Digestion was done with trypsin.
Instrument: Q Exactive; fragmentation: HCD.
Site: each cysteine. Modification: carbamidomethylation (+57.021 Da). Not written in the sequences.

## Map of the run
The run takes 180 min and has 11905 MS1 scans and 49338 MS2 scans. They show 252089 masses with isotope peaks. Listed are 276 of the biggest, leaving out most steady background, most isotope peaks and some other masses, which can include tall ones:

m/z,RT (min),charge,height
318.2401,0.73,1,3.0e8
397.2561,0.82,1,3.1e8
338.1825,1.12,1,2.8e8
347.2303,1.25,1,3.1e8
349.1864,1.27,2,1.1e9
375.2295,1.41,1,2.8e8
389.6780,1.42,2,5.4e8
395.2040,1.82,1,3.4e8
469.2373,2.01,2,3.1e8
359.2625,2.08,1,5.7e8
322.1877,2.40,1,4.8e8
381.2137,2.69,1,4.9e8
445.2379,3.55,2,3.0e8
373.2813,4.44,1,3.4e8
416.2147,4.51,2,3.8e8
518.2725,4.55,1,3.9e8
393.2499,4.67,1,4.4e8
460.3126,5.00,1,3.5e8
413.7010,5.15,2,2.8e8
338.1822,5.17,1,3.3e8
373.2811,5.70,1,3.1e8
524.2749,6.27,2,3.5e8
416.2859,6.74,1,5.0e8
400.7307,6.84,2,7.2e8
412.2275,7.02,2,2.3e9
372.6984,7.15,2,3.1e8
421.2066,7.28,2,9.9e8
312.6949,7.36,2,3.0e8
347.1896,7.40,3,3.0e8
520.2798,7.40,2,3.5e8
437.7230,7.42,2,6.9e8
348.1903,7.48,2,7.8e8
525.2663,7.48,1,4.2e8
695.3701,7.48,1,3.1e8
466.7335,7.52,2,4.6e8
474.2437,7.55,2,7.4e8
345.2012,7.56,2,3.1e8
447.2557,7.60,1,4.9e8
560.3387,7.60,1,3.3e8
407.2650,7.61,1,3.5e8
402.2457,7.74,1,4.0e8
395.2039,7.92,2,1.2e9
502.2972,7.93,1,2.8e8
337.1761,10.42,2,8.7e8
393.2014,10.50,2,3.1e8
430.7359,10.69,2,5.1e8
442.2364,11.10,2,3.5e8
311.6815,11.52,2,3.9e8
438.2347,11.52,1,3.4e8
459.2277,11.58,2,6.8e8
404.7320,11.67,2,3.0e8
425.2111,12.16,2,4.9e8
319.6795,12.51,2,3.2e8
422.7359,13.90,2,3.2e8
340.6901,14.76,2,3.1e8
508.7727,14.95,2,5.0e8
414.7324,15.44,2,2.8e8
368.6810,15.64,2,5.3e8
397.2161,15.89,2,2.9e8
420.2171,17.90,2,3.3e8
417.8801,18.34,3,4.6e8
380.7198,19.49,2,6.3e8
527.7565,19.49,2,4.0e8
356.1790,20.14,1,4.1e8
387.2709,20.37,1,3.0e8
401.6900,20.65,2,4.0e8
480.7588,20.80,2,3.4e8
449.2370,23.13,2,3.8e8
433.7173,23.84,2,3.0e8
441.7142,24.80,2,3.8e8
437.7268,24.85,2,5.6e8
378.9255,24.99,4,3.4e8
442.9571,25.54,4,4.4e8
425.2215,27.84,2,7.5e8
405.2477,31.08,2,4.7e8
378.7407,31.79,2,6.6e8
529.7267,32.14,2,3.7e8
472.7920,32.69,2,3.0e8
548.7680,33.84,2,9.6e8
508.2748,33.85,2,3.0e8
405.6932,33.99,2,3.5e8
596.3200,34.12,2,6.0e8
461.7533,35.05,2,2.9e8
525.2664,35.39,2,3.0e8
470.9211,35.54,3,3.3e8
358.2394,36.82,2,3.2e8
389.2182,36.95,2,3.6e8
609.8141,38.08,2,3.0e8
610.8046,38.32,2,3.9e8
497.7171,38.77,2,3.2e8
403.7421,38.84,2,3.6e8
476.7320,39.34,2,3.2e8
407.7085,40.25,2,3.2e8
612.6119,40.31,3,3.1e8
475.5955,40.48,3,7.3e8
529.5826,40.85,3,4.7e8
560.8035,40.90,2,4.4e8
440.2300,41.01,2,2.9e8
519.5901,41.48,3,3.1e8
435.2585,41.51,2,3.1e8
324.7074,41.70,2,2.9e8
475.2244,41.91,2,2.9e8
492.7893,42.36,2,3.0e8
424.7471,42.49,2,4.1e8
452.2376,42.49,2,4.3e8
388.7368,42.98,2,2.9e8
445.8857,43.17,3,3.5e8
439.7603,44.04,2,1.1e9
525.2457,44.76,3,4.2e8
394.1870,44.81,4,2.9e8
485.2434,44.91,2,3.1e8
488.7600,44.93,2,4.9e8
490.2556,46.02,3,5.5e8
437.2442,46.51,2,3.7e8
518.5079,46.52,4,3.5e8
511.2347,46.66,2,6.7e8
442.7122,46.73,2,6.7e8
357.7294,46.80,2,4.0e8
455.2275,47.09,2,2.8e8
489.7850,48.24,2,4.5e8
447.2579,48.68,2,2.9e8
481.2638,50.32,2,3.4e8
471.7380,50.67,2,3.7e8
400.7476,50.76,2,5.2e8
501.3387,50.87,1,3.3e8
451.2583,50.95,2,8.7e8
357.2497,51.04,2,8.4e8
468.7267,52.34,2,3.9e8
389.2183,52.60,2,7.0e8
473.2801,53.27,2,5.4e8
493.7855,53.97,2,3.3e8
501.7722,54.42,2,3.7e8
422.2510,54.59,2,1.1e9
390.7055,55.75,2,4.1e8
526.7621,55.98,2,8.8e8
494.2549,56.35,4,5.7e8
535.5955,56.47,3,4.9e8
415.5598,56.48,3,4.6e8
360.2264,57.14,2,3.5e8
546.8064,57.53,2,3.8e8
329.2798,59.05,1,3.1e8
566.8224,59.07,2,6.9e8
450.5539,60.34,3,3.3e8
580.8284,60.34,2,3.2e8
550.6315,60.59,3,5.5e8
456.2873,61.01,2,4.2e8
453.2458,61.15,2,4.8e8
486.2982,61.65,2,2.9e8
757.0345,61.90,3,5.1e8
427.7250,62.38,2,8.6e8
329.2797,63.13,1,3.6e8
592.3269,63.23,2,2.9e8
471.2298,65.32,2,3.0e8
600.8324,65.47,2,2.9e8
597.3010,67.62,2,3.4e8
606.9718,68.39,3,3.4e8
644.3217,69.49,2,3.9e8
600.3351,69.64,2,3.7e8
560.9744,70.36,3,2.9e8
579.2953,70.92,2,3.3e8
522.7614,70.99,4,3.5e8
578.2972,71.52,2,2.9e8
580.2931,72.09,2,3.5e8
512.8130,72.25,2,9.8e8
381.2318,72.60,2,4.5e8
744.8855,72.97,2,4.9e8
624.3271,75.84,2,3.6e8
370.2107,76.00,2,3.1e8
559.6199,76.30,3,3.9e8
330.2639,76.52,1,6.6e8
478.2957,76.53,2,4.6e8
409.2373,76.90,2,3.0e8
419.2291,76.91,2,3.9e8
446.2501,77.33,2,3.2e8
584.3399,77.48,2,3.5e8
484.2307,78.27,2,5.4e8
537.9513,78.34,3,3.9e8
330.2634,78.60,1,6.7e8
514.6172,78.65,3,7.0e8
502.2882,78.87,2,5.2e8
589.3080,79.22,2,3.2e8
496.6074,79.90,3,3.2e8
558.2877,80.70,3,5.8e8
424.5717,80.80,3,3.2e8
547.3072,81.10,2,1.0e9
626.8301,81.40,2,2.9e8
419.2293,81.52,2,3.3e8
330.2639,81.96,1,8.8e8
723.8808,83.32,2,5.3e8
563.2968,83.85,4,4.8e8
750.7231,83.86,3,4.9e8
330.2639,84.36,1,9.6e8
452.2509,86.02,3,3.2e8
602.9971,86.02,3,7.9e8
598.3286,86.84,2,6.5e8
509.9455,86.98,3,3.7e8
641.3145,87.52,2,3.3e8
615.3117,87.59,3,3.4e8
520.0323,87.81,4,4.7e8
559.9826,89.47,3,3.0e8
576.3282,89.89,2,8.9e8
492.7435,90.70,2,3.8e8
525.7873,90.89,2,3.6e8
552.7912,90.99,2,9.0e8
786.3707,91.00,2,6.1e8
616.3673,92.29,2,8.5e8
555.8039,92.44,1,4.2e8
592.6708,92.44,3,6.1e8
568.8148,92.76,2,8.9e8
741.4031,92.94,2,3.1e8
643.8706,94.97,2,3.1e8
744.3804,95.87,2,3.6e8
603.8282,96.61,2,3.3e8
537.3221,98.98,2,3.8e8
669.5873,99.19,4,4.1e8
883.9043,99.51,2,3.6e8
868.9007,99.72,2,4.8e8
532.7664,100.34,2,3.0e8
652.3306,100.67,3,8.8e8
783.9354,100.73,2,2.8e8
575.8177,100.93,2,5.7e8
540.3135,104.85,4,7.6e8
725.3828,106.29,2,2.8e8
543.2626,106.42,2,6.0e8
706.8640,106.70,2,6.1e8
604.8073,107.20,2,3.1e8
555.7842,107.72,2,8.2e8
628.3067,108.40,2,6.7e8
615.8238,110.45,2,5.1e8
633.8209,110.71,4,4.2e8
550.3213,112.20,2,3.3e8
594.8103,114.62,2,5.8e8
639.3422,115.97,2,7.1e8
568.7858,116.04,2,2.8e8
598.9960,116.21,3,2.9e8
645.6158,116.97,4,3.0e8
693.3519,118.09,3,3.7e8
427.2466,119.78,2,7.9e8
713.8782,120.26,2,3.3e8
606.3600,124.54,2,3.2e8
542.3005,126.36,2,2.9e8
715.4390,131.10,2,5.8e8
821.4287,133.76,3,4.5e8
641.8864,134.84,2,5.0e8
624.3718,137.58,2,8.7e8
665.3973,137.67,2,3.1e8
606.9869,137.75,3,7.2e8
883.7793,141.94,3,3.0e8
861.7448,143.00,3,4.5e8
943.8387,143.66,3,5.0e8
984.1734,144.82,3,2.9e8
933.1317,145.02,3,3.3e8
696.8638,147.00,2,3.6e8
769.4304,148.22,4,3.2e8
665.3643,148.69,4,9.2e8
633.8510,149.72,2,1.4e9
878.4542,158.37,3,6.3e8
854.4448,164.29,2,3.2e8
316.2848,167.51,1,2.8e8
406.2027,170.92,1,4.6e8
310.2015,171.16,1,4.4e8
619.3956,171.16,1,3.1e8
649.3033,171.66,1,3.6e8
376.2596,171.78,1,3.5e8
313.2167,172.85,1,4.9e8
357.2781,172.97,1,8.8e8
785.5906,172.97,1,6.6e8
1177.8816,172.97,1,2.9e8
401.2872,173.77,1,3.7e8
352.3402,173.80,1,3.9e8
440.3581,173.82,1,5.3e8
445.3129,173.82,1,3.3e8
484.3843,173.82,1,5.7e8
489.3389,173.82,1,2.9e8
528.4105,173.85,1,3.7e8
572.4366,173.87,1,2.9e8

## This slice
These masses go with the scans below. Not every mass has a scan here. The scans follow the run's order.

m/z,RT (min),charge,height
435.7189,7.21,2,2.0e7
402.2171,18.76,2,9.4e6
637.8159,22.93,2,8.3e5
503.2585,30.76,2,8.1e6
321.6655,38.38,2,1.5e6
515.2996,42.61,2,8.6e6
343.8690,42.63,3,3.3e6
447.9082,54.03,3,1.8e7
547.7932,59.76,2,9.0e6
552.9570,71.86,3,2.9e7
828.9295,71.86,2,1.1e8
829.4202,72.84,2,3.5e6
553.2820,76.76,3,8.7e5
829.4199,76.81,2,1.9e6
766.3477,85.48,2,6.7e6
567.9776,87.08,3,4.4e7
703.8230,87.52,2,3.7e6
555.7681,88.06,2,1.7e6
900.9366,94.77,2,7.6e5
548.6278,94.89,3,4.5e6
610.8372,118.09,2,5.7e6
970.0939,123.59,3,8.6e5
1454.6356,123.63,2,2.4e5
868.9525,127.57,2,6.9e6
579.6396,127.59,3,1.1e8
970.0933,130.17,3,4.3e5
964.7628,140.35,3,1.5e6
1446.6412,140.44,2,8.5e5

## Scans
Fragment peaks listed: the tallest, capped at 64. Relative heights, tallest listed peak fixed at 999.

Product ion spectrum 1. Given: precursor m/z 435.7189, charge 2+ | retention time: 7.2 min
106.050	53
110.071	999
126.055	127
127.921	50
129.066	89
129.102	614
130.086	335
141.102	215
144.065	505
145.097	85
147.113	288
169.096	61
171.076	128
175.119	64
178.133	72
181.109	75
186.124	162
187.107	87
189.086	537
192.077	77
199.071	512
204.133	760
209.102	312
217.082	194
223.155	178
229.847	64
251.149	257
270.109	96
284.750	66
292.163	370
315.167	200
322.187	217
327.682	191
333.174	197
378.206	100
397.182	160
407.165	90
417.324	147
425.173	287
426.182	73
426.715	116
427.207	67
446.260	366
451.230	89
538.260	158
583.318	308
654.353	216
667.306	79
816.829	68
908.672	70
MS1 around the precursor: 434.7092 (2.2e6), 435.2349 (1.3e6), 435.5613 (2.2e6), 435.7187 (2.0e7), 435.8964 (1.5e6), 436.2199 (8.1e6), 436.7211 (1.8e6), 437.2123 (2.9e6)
Ions assigned:
  147.11 y1 +K
  204.13 y2 +G
  333.17 y3 +E
  446.26 y4 +L
  583.32 y5 +H
  292.16 y5^2+
  654.35 y6 +A
  327.68 y6^2+
  378.21 y7^2+ +T
  217.08 b2 +DT
  425.17 b4 +AH
  538.26 b5 +L
  667.31 b6 +E
  129.10 y1-H2O
  130.09 y1-NH3
  186.12 y2-H2O
  187.11 y2-NH3
  315.17 y3-H2O
  199.07 b2-H2O
  270.11 b3-H2O
  407.17 b4-H2O
  189.09 a2
  397.18 a4
  426.72 prec-H2O^2+
  427.21 prec-NH3^2+
  181.11 internal AH-CO
  209.10 internal AH
  223.16 internal HL-CO
  251.15 internal HL
  322.19 internal AHL
  451.23 internal AHLE
  110.07 imm H
Hits:
- DTAHLEGK	99%

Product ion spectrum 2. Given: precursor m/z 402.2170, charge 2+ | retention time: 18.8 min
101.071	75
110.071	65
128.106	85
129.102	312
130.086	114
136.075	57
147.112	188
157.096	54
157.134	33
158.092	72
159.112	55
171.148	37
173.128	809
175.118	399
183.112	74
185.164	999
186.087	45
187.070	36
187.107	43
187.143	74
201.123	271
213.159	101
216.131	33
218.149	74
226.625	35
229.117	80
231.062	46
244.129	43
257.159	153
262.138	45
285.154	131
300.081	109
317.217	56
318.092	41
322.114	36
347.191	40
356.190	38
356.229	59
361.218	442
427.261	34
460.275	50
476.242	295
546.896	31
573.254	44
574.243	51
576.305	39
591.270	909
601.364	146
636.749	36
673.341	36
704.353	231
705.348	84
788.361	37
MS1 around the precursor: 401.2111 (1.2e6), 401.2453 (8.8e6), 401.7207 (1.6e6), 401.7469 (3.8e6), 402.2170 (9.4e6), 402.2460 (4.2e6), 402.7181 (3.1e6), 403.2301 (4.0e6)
Ions assigned:
  175.12 y1 +R
  361.22 y3 +SV
  476.24 y4 +D
  591.27 y5 +D
  704.35 y6 +I
  213.16 b2 +VI
  158.09 y1-NH3
  257.16 y2-NH3
  573.25 y5-H2O
  574.24 y5-NH3
  185.16 a2
  159.11 internal SV-CO
  187.11 internal SV
  201.12 internal ID-CO
  229.12 internal ID
  231.06 internal DD
  300.08 internal DDS-H2O
  318.09 internal DDS
Hits:
- VIDDSVR	90%

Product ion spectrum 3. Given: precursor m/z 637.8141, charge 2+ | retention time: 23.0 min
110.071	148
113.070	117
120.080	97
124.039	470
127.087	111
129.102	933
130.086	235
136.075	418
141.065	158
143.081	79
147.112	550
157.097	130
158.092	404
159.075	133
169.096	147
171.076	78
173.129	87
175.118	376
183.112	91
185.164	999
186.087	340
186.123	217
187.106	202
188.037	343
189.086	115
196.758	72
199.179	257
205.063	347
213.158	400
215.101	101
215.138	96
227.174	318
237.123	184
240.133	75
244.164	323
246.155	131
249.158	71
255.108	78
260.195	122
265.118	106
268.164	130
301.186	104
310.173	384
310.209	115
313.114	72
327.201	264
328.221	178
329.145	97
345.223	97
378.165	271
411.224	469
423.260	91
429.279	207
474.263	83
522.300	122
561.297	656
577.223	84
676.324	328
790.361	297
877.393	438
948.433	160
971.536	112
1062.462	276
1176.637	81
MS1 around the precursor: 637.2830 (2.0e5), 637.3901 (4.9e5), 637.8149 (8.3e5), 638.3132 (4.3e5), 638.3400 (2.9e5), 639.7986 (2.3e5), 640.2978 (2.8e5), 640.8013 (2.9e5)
Ions assigned:
  175.12 y1 +R
  246.16 y2 +A
  345.22 y3 +V
  474.26 y4 +E
  561.30 y5 +S
  676.32 y6 +N(+0.98)
  790.36 y7 +N
  877.39 y8 +S
  948.43 y9 +A
  213.16 b2 +LV
  327.20 b3 +N
  158.09 y1-NH3
  310.17 b3-NH3
  185.16 a2
Hits:
- LVNASNN(+0.98)SEVAR	98%

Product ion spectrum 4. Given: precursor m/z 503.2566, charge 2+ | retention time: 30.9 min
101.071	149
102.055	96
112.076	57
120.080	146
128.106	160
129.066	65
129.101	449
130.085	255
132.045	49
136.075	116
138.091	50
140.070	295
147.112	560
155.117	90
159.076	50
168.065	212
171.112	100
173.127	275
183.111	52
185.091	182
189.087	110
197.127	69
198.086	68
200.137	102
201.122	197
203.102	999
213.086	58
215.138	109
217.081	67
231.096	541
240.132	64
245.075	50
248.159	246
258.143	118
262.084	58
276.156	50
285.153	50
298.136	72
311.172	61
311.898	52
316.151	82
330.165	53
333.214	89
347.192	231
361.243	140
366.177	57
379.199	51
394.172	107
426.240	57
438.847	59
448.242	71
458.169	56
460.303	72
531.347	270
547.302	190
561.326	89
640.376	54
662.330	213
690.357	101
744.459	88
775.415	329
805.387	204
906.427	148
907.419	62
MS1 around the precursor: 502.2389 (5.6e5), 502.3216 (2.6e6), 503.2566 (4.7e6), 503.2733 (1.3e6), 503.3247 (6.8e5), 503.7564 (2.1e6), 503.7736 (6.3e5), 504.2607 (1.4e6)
Ions assigned:
  147.11 y1 +K
  276.16 y2 +E
  347.19 y3 +A
  547.30 y5 +TV
  662.33 y6 +D
  775.42 y7 +L
  231.10 b2 +TE
  129.10 y1-H2O
  130.09 y1-NH3
  258.14 y2-H2O
  330.17 y3-NH3
  379.20 y7-H2O^2+
  213.09 b2-H2O
  203.10 a2
  298.14 internal DTV-H2O
  316.15 internal DTV
  102.06 imm E
Hits:
- TELDTVAEK	95%

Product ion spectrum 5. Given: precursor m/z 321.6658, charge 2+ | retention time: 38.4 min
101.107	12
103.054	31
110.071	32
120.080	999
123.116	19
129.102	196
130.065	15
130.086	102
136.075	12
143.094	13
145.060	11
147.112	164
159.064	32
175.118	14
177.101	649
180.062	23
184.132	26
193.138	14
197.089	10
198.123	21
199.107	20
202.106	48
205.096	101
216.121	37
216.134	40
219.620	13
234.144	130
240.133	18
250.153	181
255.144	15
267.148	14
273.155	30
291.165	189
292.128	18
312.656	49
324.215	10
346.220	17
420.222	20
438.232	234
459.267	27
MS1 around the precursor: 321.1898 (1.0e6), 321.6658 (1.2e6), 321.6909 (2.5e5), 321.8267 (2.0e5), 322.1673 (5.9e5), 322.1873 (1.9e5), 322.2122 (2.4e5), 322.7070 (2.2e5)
Ions assigned: none made
Hits: not identified

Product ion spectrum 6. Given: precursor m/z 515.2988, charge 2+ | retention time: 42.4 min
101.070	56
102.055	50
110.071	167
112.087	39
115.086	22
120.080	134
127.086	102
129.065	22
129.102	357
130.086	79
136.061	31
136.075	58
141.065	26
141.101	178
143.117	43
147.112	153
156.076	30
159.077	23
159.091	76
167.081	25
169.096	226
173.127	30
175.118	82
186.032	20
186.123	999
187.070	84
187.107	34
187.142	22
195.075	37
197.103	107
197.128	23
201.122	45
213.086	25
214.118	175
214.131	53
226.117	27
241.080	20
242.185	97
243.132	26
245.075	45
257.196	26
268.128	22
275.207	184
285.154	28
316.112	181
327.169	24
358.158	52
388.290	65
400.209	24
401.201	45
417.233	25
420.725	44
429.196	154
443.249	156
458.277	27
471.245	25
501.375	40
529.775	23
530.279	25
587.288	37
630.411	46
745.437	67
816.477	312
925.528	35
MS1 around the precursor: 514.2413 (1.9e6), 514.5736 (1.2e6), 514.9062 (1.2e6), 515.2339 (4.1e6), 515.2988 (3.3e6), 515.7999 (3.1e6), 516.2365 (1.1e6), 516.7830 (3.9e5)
Ions assigned:
  147.11 y1 +K
  275.21 y2 +K
  388.29 y3 +I
  501.38 y4 +I
  630.41 y5 +E
  745.44 y6 +D
  816.48 y7 +A
  458.28 y8^2+ +V
  214.12 b2 +NV
  285.15 b3 +A
  129.10 y1-H2O
  130.09 y1-NH3
  257.20 y2-H2O
  268.13 b3-NH3
  186.12 a2
  316.11 internal ADE
  358.16 internal DEI
  429.20 internal ADEI
  471.25 internal DEII
  102.06 imm E
Hits:
- NVADEIIKK	99%

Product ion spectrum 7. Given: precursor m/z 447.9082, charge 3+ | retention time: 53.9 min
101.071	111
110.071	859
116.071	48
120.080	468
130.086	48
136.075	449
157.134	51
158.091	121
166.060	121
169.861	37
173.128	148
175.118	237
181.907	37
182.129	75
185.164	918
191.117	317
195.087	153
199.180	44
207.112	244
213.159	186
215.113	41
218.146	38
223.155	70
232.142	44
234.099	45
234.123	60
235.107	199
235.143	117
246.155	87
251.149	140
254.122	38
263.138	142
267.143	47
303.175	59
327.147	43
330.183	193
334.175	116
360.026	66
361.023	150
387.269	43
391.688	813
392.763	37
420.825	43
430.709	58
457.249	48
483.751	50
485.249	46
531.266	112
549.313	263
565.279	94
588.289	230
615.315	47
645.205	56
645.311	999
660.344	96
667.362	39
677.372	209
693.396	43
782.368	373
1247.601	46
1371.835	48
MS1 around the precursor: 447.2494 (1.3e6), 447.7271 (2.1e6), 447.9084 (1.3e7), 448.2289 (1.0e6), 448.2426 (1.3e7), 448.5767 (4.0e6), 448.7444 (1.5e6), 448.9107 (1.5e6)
Ions assigned: none made
Hits: no peptide assigned

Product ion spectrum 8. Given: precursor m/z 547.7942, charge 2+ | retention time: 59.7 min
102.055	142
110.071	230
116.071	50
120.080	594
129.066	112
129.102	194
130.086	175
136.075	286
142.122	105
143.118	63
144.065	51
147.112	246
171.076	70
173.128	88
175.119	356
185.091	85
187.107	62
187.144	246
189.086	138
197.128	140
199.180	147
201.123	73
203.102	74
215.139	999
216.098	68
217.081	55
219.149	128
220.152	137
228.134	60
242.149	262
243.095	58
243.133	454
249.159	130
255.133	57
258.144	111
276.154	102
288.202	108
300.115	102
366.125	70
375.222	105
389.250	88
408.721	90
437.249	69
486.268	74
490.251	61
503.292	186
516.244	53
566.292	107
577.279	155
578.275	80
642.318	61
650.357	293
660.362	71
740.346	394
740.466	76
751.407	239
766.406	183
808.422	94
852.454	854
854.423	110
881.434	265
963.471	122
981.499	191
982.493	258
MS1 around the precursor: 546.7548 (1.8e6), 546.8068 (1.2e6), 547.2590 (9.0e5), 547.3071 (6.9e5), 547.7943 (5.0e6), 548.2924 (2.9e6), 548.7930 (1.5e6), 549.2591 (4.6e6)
Ions assigned:
  175.12 y1 +R
  288.20 y2 +L
  389.25 y3 +T
  503.29 y4 +N
  650.36 y5 +F
  751.41 y6 +T
  852.45 y7 +T
  981.50 y8 +E
  243.13 b2 +IE
  486.27 y4-NH3
  215.14 a2
  185.09 internal TT-H2O
  203.10 internal TT
  216.10 internal NT
  102.06 imm E
  120.08 imm F
Hits:
- IETTFNTLR	99%

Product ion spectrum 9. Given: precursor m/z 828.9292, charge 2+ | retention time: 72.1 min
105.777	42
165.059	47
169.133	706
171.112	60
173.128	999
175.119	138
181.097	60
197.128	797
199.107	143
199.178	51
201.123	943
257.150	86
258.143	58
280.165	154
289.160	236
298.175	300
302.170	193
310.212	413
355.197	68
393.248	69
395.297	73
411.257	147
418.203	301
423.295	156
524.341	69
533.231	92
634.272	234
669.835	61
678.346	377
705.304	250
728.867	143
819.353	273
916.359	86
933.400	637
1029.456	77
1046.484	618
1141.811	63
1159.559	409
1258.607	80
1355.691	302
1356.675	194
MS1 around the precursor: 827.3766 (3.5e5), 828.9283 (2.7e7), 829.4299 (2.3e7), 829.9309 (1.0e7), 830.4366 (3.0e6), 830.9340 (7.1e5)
Ions assigned:
  175.12 y1 +R
  289.16 y2 +N
  418.20 y3 +E
  533.23 y4 +D
  634.27 y5 +T
  705.30 y6 +A
  819.35 y7 +N
  933.40 y8 +N
  1046.48 y9 +L
  1159.56 y10 +L
  1355.69 y12 +PV
  678.35 y12^2+
  728.87 y13^2+ +T
  201.12 b2 +TV
  302.17 b3 +T
  916.36 y8-NH3
  1029.46 y9-NH3
  669.84 y12-NH3^2+
  173.13 a2
  169.13 internal PV-CO
  171.11 internal TP-CO
  181.10 internal TP-H2O
  197.13 internal PV
  199.11 internal TP
  280.17 internal VTP-H2O
  298.18 internal VTP
  310.21 internal PVL
  411.26 internal TPVL
  423.30 internal PVLL
Hits:
- TVTPVLLNNATDENR	99%

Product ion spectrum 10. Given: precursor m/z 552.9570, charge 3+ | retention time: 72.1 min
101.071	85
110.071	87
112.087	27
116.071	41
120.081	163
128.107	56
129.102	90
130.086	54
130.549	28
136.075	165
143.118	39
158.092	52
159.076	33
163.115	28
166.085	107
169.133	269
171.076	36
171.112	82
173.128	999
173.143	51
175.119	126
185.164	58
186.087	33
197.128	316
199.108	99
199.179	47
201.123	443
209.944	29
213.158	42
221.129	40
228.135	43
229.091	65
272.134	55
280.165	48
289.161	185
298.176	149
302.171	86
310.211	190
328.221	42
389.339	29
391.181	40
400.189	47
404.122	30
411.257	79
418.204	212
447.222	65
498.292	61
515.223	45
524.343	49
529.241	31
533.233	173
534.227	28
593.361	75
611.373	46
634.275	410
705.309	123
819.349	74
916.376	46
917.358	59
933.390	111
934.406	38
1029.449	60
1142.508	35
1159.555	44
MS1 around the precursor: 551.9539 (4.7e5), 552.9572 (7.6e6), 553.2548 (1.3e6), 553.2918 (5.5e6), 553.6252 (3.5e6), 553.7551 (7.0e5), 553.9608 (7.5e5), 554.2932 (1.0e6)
The same neutral mass as scan 9, at another charge and at about the same time. Shared peaks include scan 9's y2, y3, y4, y5, y6, y7, y8 and y10.
Ions assigned:
  175.12 y1 +R
  289.16 y2 +N
  418.20 y3 +E
  533.23 y4 +D
  634.28 y5 +T
  705.31 y6 +A
  819.35 y7 +N
  933.39 y8 +N
  1159.56 y10 +LL
  201.12 b2 +TV
  302.17 b3 +T
  498.29 b5 +PV
  611.37 b6 +L
  158.09 y1-NH3
  272.13 y2-NH3
  400.19 y3-H2O
  515.22 y4-H2O
  916.38 y8-NH3
  1029.45 y9-NH3
  593.36 b6-H2O
  173.13 a2
  169.13 internal PV-CO
  171.11 internal TP-CO
  185.16 internal VL-CO
  186.09 internal NA
  197.13 internal PV
  199.11 internal TP
  213.16 internal VL
  228.14 internal LN
  229.09 internal NN
  280.17 internal VTP-H2O
  298.18 internal VTP
  310.21 internal PVL
  411.26 internal TPVL
  112.09 imm R-NH3
Hits:
- TVTPVLLNNATDENR	99%

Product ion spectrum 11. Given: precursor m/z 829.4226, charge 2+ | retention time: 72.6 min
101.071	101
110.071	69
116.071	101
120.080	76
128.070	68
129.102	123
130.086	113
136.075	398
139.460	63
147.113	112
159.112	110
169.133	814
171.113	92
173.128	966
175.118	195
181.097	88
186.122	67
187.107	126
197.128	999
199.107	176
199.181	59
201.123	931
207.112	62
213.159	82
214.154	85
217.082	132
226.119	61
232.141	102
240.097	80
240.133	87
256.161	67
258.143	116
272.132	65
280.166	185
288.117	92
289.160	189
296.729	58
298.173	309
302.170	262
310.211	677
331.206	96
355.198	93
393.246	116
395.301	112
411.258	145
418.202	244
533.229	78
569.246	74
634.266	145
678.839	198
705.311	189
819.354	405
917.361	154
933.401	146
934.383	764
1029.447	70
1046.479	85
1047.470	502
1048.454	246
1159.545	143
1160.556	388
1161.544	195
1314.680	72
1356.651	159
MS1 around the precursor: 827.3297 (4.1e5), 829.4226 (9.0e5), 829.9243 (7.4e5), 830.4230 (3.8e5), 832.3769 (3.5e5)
Relative to scan 10, the neutral mass is about 0.98 Da heavier. Shared peaks include that scan's b2, b3, y1, y2, y3, y4, y6 and y7. Moved by the same mass: that scan's y8 to 934.38, y10 to 1160.56.
Ions assigned:
  175.12 y1 +R
  289.16 y2 +N
  418.20 y3 +E
  533.23 y4 +D
  705.31 y6 +AT
  819.35 y7 +N
  934.38 y8 +N(+0.98)
  1047.47 y9 +L
  1160.56 y10 +L
  678.84 y12^2+ +PV
  201.12 b2 +TV
  302.17 b3 +T
  272.13 y2-NH3
  917.36 y8-NH3
  1029.45 y9-H2O
  173.13 a2
  169.13 internal PV-CO
  171.11 internal TP-CO
  181.10 internal TP-H2O
  197.13 internal PV
  199.11 internal TP
  213.16 internal VL
  217.08 internal TD
  280.17 internal VTP-H2O
  288.12 internal ATD
  298.17 internal VTP
  310.21 internal PVL
  411.26 internal TPVL
Hits:
- TVTPVLLN(+0.98)NATDENR	98%

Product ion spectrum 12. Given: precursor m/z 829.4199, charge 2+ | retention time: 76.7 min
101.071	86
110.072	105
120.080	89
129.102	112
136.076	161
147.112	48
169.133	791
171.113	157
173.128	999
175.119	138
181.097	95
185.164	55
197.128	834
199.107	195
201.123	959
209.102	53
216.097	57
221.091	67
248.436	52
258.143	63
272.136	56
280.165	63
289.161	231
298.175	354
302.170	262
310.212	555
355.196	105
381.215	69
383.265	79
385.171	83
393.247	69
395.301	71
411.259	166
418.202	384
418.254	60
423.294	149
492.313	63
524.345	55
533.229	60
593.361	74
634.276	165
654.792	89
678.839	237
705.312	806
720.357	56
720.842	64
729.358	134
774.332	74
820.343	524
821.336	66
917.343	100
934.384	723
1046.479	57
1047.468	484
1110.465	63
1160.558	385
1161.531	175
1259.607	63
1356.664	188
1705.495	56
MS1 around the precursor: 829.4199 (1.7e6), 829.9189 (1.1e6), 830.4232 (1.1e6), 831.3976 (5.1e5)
The same precursor as scan 11, but 4 min later. A modification may sit on another residue here, which would move the fragments between the two sites. Recurring here: that scan's y2, y3, y4, y6, y8, y9, y10 and y12^2+.
Ions assigned:
  175.12 y1 +R
  289.16 y2 +N
  418.20 y3 +E
  533.23 y4 +D
  634.28 y5 +T
  705.31 y6 +A
  820.34 y7 +N(+0.98)
  934.38 y8 +N
  1047.47 y9 +L
  1160.56 y10 +L
  1259.61 y11 +V
  1356.66 y12 +P
  678.84 y12^2+
  729.36 y13^2+ +T
  201.12 b2 +TV
  302.17 b3 +T
  272.14 y2-NH3
  720.36 y13-H2O^2+
  720.84 y13-NH3^2+
  381.22 b4-H2O
  593.36 b6-H2O
  173.13 a2
  169.13 internal PV-CO
  171.11 internal TP-CO
  181.10 internal TP-H2O
  197.13 internal PV
  199.11 internal TP
  280.17 internal VTP-H2O
  298.18 internal VTP
  310.21 internal PVL
  411.26 internal TPVL
  423.29 internal PVLL
Hits:
- TVTPVLLNN(+0.98)ATDENR	99%

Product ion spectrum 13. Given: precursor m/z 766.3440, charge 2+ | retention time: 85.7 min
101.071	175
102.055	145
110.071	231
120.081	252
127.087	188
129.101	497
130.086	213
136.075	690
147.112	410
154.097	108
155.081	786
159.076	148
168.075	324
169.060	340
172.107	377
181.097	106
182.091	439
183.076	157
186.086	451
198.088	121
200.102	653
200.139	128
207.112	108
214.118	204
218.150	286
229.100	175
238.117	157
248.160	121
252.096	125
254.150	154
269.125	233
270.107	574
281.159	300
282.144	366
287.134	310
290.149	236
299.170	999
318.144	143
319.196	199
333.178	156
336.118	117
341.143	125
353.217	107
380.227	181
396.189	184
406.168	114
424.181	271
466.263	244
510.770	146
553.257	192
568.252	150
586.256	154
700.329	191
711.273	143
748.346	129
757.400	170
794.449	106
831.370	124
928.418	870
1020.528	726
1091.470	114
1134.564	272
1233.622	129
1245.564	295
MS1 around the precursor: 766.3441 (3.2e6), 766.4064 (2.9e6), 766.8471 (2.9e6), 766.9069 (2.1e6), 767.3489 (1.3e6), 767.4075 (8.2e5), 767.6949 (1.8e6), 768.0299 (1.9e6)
Ions assigned:
  147.11 y1 +K
  218.15 y2 +A
  333.18 y3 +D
  553.26 y5 +GY
  700.33 y6 +F
  831.37 y7 +M
  928.42 y8 +P
  1091.47 y9 +Y
  1245.56 y11 +PG
  186.09 b2 +QG
  287.13 b3 +T
  129.10 y1-H2O
  130.09 y1-NH3
  200.14 y2-H2O
  168.08 b2-H2O
  169.06 b2-NH3
  269.13 b3-H2O
  270.11 b3-NH3
  424.18 b5-NH3
  586.26 b6-H2O
  101.07 a1
  318.14 internal PGY
  336.12 internal GYD
  120.08 imm F
  136.08 imm Y
Hits:
- QGTPGYPMFGYDAK	98%

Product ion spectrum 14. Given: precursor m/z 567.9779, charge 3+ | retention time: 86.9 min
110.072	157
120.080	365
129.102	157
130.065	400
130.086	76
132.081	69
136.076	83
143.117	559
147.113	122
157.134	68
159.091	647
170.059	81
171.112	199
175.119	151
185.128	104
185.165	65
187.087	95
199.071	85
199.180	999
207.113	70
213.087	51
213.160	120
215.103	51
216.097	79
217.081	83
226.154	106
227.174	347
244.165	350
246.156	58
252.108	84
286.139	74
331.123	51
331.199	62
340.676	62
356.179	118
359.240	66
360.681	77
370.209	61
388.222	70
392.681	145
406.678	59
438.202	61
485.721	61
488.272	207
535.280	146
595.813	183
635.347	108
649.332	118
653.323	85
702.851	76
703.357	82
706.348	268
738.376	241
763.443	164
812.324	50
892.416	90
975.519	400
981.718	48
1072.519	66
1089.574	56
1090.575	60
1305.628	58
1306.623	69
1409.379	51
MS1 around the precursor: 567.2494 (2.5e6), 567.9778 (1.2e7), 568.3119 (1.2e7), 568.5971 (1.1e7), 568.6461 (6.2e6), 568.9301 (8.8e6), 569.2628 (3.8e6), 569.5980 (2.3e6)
Ions assigned:
  175.12 y1 +R
  246.16 y2 +A
  359.24 y3 +L
  635.35 y5 +FE
  763.44 y6 +K
  975.52 y8 +PD
  488.27 y8^2+
  1089.57 y9 +N
  595.81 y10^2+ +T
  1305.63 y11 +D
  653.32 y11^2+
  702.85 y12^2+ +V
  738.38 y13^2+ +A
  227.17 b2 +II
  199.18 a2
  286.14 internal AVD
  331.12 internal DTN
  120.08 imm F
  703.36 y12^2+ M+1
  1090.58 y9 M+1
  1306.62 y11 M+1
Hits:
- IIAVDTNPDKFELAR	99%

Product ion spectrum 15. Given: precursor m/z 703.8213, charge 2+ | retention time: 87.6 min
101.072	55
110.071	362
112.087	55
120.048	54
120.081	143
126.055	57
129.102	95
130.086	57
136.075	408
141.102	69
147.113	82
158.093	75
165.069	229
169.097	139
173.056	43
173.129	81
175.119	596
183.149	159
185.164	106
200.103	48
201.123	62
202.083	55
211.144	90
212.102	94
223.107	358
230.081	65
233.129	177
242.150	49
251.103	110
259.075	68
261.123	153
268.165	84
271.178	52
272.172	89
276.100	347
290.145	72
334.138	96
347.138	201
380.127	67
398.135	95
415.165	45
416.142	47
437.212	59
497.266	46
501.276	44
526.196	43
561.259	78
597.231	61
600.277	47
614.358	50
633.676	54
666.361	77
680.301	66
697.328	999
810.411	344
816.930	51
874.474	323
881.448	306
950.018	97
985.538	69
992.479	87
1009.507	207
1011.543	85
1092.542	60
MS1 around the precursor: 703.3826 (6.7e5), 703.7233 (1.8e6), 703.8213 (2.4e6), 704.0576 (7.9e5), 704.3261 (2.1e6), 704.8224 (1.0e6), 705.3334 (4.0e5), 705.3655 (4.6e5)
Ions assigned: none made
Hits: unassigned

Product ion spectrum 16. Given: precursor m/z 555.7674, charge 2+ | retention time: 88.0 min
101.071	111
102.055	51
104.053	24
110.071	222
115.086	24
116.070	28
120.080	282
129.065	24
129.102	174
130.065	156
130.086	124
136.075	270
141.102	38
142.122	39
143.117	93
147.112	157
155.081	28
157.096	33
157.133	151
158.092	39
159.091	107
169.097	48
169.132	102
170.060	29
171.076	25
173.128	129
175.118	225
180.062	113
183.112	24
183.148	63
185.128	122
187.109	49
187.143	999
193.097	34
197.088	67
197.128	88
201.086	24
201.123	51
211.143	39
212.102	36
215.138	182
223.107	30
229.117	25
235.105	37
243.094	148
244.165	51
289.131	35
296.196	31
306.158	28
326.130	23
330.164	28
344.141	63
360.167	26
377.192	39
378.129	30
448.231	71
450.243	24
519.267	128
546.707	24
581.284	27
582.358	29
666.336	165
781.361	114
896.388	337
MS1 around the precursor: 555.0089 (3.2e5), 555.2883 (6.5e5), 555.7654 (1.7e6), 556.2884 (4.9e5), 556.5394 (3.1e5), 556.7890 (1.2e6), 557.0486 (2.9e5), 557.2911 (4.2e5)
Ions assigned:
  175.12 y1 +R
  306.16 y2 +M
  377.19 y3 +A
  448.23 y4 +A
  519.27 y5 +A
  666.34 y6 +F
  781.36 y7 +D
  896.39 y8 +D
  215.14 b2 +TL
  330.16 b3 +D
  158.09 y1-NH3
  289.13 y2-NH3
  360.17 y3-NH3
  197.13 b2-H2O
  187.14 a2
  201.12 internal LD-CO
  229.12 internal LD
  344.14 internal LDD
  378.13 internal DDF
  104.05 imm M
  120.08 imm F
Hits:
- TLDDFAAAMR	99%

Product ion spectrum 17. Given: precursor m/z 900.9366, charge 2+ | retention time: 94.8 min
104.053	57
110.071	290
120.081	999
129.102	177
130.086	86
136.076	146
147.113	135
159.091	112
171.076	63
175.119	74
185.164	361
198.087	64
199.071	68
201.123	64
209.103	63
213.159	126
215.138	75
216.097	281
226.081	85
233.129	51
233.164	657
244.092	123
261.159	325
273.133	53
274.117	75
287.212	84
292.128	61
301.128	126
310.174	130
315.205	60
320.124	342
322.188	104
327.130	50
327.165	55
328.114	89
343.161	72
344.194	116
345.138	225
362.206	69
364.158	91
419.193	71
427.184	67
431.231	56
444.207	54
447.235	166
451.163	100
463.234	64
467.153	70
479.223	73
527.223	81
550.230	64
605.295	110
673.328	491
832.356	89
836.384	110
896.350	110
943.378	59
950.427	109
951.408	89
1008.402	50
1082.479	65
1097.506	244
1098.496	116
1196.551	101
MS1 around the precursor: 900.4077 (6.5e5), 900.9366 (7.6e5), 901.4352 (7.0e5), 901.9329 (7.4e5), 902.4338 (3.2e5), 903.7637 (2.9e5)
Ions assigned:
  147.11 y1 +K
  310.17 y2 +Y
  447.24 y3 +H
  673.33 y5 +PE
  836.38 y6 +Y
  950.43 y7 +N
  1097.51 y8 +F
  1196.55 y9 +V
  261.16 b2 +FL
  362.21 b3 +T
  605.30 b5 +NE
  129.10 y1-H2O
  130.09 y1-NH3
  344.19 b3-H2O
  233.16 a2
  198.09 internal TN-H2O
  215.14 internal LT
  216.10 internal TN
  226.08 internal NE-H2O
  244.09 internal NE
  273.13 internal HY-CO
  301.13 internal HY
  327.13 internal TNE-H2O
  343.16 internal NEV
  345.14 internal TNE
  364.16 internal PEH
  444.21 internal TNEV
  527.22 internal YPEH
  110.07 imm H
  120.08 imm F
  136.08 imm Y
Hits:
- FLTNEVFNYPEHYK	99%

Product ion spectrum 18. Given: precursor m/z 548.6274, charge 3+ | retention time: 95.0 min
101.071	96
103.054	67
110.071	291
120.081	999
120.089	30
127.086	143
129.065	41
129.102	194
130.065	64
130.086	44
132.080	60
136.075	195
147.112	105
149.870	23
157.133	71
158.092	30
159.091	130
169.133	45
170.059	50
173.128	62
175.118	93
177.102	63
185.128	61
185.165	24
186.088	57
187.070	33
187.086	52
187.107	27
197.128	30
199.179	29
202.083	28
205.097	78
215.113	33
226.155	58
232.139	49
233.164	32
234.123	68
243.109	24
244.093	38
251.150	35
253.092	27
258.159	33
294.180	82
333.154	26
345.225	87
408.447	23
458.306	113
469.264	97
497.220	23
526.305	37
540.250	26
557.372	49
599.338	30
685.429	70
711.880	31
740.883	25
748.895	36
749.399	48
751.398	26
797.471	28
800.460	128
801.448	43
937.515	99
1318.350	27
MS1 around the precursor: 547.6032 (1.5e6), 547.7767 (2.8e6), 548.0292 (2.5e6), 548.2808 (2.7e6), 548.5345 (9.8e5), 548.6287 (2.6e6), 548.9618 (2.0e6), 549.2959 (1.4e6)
Ions assigned:
  175.12 y1 +R
  232.14 y2 +G
  345.23 y3 +I
  458.31 y4 +I
  557.37 y5 +V
  685.43 y6 +Q
  800.46 y7 +D
  937.52 y8 +H
  469.26 y8^2+
  599.34 y10^2+ +FL
  748.90 y13^2+ +GQN
  205.10 b2 +FG
  333.15 b3 +Q
  158.09 y1-NH3
  215.11 y2-NH3
  711.88 y12-NH3^2+
  187.09 b2-H2O
  177.10 a2
  186.09 internal GQ
  243.11 internal QN
  244.09 internal DQ
  251.15 internal LH
  253.09 internal HD
  101.07 imm Q
  110.07 imm H
  120.08 imm F
  749.40 y13^2+ M+1
Hits:
- FGQNFLHDQVIIGR	99%

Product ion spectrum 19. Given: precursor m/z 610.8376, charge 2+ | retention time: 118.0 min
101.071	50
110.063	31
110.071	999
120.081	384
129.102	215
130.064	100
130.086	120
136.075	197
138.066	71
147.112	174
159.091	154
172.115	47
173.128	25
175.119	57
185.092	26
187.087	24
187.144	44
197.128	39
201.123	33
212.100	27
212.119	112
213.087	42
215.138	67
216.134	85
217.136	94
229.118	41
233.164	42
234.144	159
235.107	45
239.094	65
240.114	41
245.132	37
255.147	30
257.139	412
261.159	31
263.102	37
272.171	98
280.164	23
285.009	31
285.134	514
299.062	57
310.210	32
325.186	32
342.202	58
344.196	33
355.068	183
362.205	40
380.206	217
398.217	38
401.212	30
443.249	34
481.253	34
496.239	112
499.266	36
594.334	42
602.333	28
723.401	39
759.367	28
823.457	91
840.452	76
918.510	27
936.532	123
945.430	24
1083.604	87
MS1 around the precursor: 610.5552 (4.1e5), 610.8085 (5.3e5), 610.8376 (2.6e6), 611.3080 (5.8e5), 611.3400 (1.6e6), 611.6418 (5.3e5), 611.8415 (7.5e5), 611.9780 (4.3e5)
Ions assigned:
  147.11 y1 +K
  234.14 y2 +S
  496.24 y4 +DF
  823.46 y7 +TLL
  936.53 y8 +L
  1083.60 y9 +F
  285.13 b2 +HF
  398.22 b3 +L
  499.27 b4 +T
  840.45 b7 +LLD
  129.10 y1-H2O
  130.09 y1-NH3
  216.13 y2-H2O
  380.21 b3-H2O
  481.25 b4-H2O
  594.33 b5-H2O
  257.14 a2
  187.14 internal LT-CO
  197.13 internal LT-H2O
  201.12 internal LD-CO
  215.14 internal LT
  229.12 internal LD
  233.16 internal FL-CO
  235.11 internal FS
  261.16 internal FL
  263.10 internal DF
  342.20 internal LLD
  344.20 internal FLT-H2O
  362.21 internal FLT
  443.25 internal TLLD
  110.07 imm H
  120.08 imm F
Hits:
- HFLTLLDFSK	99%

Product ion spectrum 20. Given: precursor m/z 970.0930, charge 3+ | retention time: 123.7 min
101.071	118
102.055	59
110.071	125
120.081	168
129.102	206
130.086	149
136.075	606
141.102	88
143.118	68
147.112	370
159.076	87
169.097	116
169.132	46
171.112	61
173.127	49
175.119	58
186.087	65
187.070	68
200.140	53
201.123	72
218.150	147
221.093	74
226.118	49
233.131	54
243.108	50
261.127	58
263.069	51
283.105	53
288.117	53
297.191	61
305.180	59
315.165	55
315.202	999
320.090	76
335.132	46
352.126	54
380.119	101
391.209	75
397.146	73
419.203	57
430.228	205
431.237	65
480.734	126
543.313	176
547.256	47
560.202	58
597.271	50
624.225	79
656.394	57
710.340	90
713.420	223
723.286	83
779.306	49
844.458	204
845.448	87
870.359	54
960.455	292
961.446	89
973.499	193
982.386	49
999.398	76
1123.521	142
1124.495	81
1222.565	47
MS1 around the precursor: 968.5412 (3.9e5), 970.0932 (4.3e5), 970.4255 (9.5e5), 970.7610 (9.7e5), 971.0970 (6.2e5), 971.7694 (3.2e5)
Ions assigned:
  147.11 y1 +K
  218.15 y2 +A
  315.20 y3 +P
  430.23 y4 +D
  543.31 y5 +L
  656.39 y6 +I
  713.42 y7 +G
  844.46 y8 +M
  973.50 y9 +E
  243.11 b3 +GGQ
  129.10 y1-H2O
  130.09 y1-NH3
  200.14 y2-H2O
  201.12 y2-NH3
  297.19 y3-H2O
  283.11 b4-NH3
  397.15 b5-NH3
  560.20 b6-NH3
  779.31 b8-H2O
  141.10 internal PA-CO
  143.12 internal GI-CO
  159.08 internal TG
  169.10 internal PA
  171.11 internal GI
  186.09 internal GQ
  187.07 internal GE
  221.09 internal YG
  233.13 internal M(+15.99)L-CO
  261.13 internal M(+15.99)L
  263.07 internal DM(+15.99)
  288.12 internal TGE
  320.09 internal GDM(+15.99)
  335.13 internal GNY
  101.07 imm Q
  102.06 imm E
  136.08 imm Y
Hits:
- GGQGNYGYNAATGEYGDM(+15.99)LEMGILDPAK	90%

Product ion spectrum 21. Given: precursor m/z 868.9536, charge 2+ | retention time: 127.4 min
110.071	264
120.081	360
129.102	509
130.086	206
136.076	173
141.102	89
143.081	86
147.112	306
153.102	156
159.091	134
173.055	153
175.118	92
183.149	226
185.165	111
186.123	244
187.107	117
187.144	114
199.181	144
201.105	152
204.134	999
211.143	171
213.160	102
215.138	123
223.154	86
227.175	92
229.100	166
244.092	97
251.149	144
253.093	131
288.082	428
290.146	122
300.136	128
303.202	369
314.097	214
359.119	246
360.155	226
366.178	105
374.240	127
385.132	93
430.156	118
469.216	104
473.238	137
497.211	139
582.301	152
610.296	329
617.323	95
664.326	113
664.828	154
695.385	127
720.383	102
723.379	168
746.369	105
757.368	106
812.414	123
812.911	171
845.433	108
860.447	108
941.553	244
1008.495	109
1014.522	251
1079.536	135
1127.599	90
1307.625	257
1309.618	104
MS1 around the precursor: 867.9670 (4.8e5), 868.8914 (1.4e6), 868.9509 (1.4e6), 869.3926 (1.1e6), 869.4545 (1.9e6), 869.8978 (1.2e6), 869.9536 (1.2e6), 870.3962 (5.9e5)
Ions assigned:
  147.11 y1 +K
  204.13 y2 +G
  303.20 y3 +V
  374.24 y4 +A
  720.38 y8
  1014.52 y10 +FF
  1127.60 y11 +L
  812.41 y15^2+
  211.14 b2 +LP
  473.24 b4 +FD
  610.30 b5 +H
  723.38 b6 +L
  129.10 y1-H2O
  130.09 y1-NH3
  186.12 y2-H2O
  187.11 y2-NH3
  183.15 a2
  582.30 a5
  695.39 a6
  360.16 internal PFD
  366.18 internal DHL
  497.21 internal PFDH
  757.37 internal PFDHLF
  110.07 imm H
  120.08 imm F
  812.91 y15^2+ M+1
Hits:
- LPFDHLFFTGSTAVGK	99%

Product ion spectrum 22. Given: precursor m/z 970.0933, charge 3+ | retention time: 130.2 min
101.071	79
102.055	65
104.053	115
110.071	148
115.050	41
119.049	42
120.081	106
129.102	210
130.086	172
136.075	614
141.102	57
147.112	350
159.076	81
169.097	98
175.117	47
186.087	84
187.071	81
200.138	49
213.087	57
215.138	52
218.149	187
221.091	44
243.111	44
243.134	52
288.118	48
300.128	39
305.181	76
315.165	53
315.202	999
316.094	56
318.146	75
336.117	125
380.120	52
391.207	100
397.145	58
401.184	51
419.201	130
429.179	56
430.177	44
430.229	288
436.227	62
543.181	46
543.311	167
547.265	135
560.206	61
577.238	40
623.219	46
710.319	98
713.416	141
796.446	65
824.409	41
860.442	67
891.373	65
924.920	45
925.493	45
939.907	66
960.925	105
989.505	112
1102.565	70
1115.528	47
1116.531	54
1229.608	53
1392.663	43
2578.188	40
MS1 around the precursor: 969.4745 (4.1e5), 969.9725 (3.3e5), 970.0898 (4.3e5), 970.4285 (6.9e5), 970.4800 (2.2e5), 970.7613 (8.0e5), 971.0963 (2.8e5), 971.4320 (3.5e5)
The same precursor as scan 20, but 6 min later. A modification may sit on another residue here, which would move the fragments between the two sites. Shared peaks include that scan's b3, y1, y2, y3, y4, y5 and y7.
Ions assigned:
  147.11 y1 +K
  218.15 y2 +A
  315.20 y3 +P
  430.23 y4 +D
  543.31 y5 +L
  713.42 y7 +GI
  860.44 y8 +M(+15.99)
  989.51 y9 +E
  1102.57 y10 +L
  115.05 b2 +GG
  243.11 b3 +Q
  300.13 b4 +G
  577.24 b6 +NY
  129.10 y1-H2O
  130.09 y1-NH3
  200.14 y2-H2O
  925.49 y9-CH4SO
  397.15 b5-NH3
  560.21 b6-NH3
  141.10 internal PA-CO
  159.08 internal TG
  169.10 internal PA
  186.09 internal GQ
  187.07 internal GE
  213.09 internal DP
  215.14 internal LE-CO
  221.09 internal YG
  243.13 internal LE
  288.12 internal TGE
  318.15 internal M(+15.99)GI
  336.12 internal YGD
  101.07 imm Q
  102.06 imm E
  104.05 imm M
  136.08 imm Y
Hits:
- GGQGNYGYNAATGEYGDMLEM(+15.99)GILDPAK	90%

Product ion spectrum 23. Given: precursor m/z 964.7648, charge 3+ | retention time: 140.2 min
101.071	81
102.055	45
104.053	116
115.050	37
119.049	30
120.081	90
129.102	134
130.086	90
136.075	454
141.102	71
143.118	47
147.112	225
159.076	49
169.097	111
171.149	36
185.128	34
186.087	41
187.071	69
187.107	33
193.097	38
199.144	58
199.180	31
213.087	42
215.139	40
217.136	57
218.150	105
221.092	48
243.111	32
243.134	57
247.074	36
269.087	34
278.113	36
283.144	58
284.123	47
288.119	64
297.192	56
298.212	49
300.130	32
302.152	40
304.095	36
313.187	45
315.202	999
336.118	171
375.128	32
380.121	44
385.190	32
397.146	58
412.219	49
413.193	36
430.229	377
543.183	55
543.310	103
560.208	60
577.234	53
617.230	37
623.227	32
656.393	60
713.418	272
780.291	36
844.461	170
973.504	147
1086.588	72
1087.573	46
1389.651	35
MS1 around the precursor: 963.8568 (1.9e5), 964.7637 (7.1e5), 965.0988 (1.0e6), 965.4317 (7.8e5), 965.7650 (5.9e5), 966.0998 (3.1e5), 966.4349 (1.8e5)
Compared with scan 20, the neutral mass is about 15.98 Da lighter. Shared peaks include that scan's y2, y3, y4, y5, y6, y7, y8 and y9.
Ions assigned:
  147.11 y1 +K
  218.15 y2 +A
  315.20 y3 +P
  430.23 y4 +D
  543.31 y5 +L
  656.39 y6 +I
  713.42 y7 +G
  844.46 y8 +M
  973.50 y9 +E
  1086.59 y10 +L
  115.05 b2 +GG
  243.11 b3 +Q
  300.13 b4 +G
  577.23 b6 +NY
  129.10 y1-H2O
  130.09 y1-NH3
  297.19 y3-H2O
  412.22 y4-H2O
  397.15 b5-NH3
  560.21 b6-NH3
  617.23 b7-NH3
  780.29 b8-NH3
  141.10 internal PA-CO
  159.08 internal TG
  169.10 internal PA
  186.09 internal GQ
  187.07 internal GE
  193.10 internal YG-CO
  213.09 internal DP
  215.14 internal LE-CO
  221.09 internal YG
  243.13 internal LE
  247.07 internal DM
  278.11 internal NY
  284.12 internal DPA
  288.12 internal TGE
  302.15 internal MGI
  304.10 internal GDM
  336.12 internal YGD
  101.07 imm Q
  102.06 imm E
  104.05 imm M
  136.08 imm Y
Hits:
- GGQGNYGYNAATGEYGDMLEMGILDPAK	99%

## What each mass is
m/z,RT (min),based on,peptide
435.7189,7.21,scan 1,DTAHLEGK
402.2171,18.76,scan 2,VIDDSVR
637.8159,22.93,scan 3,LVNASNN(+0.98)SEVAR
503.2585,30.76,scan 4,TELDTVAEK
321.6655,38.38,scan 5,unknown
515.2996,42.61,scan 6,NVADEIIKK
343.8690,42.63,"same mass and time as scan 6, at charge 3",NVADEIIKK
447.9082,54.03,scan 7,unknown
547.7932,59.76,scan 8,IETTFNTLR
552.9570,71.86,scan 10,TVTPVLLNNATDENR
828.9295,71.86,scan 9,TVTPVLLNNATDENR
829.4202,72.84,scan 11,TVTPVLLN(+0.98)NATDENR
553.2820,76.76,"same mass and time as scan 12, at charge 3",TVTPVLLNN(+0.98)ATDENR
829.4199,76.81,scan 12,TVTPVLLNN(+0.98)ATDENR
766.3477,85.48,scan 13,QGTPGYPMFGYDAK
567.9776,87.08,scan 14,IIAVDTNPDKFELAR
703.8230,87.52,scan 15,unknown
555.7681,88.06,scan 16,TLDDFAAAMR
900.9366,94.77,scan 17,FLTNEVFNYPEHYK
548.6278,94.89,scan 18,FGQNFLHDQVIIGR
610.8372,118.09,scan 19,HFLTLLDFSK
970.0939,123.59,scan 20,GGQGNYGYNAATGEYGDM(+15.99)LEMGILDPAK
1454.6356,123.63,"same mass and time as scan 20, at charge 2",GGQGNYGYNAATGEYGDM(+15.99)LEMGILDPAK
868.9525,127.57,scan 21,LPFDHLFFTGSTAVGK
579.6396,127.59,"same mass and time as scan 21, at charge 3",LPFDHLFFTGSTAVGK
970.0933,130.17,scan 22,GGQGNYGYNAATGEYGDMLEM(+15.99)GILDPAK
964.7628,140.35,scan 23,GGQGNYGYNAATGEYGDMLEMGILDPAK
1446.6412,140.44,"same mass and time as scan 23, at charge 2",GGQGNYGYNAATGEYGDMLEMGILDPAK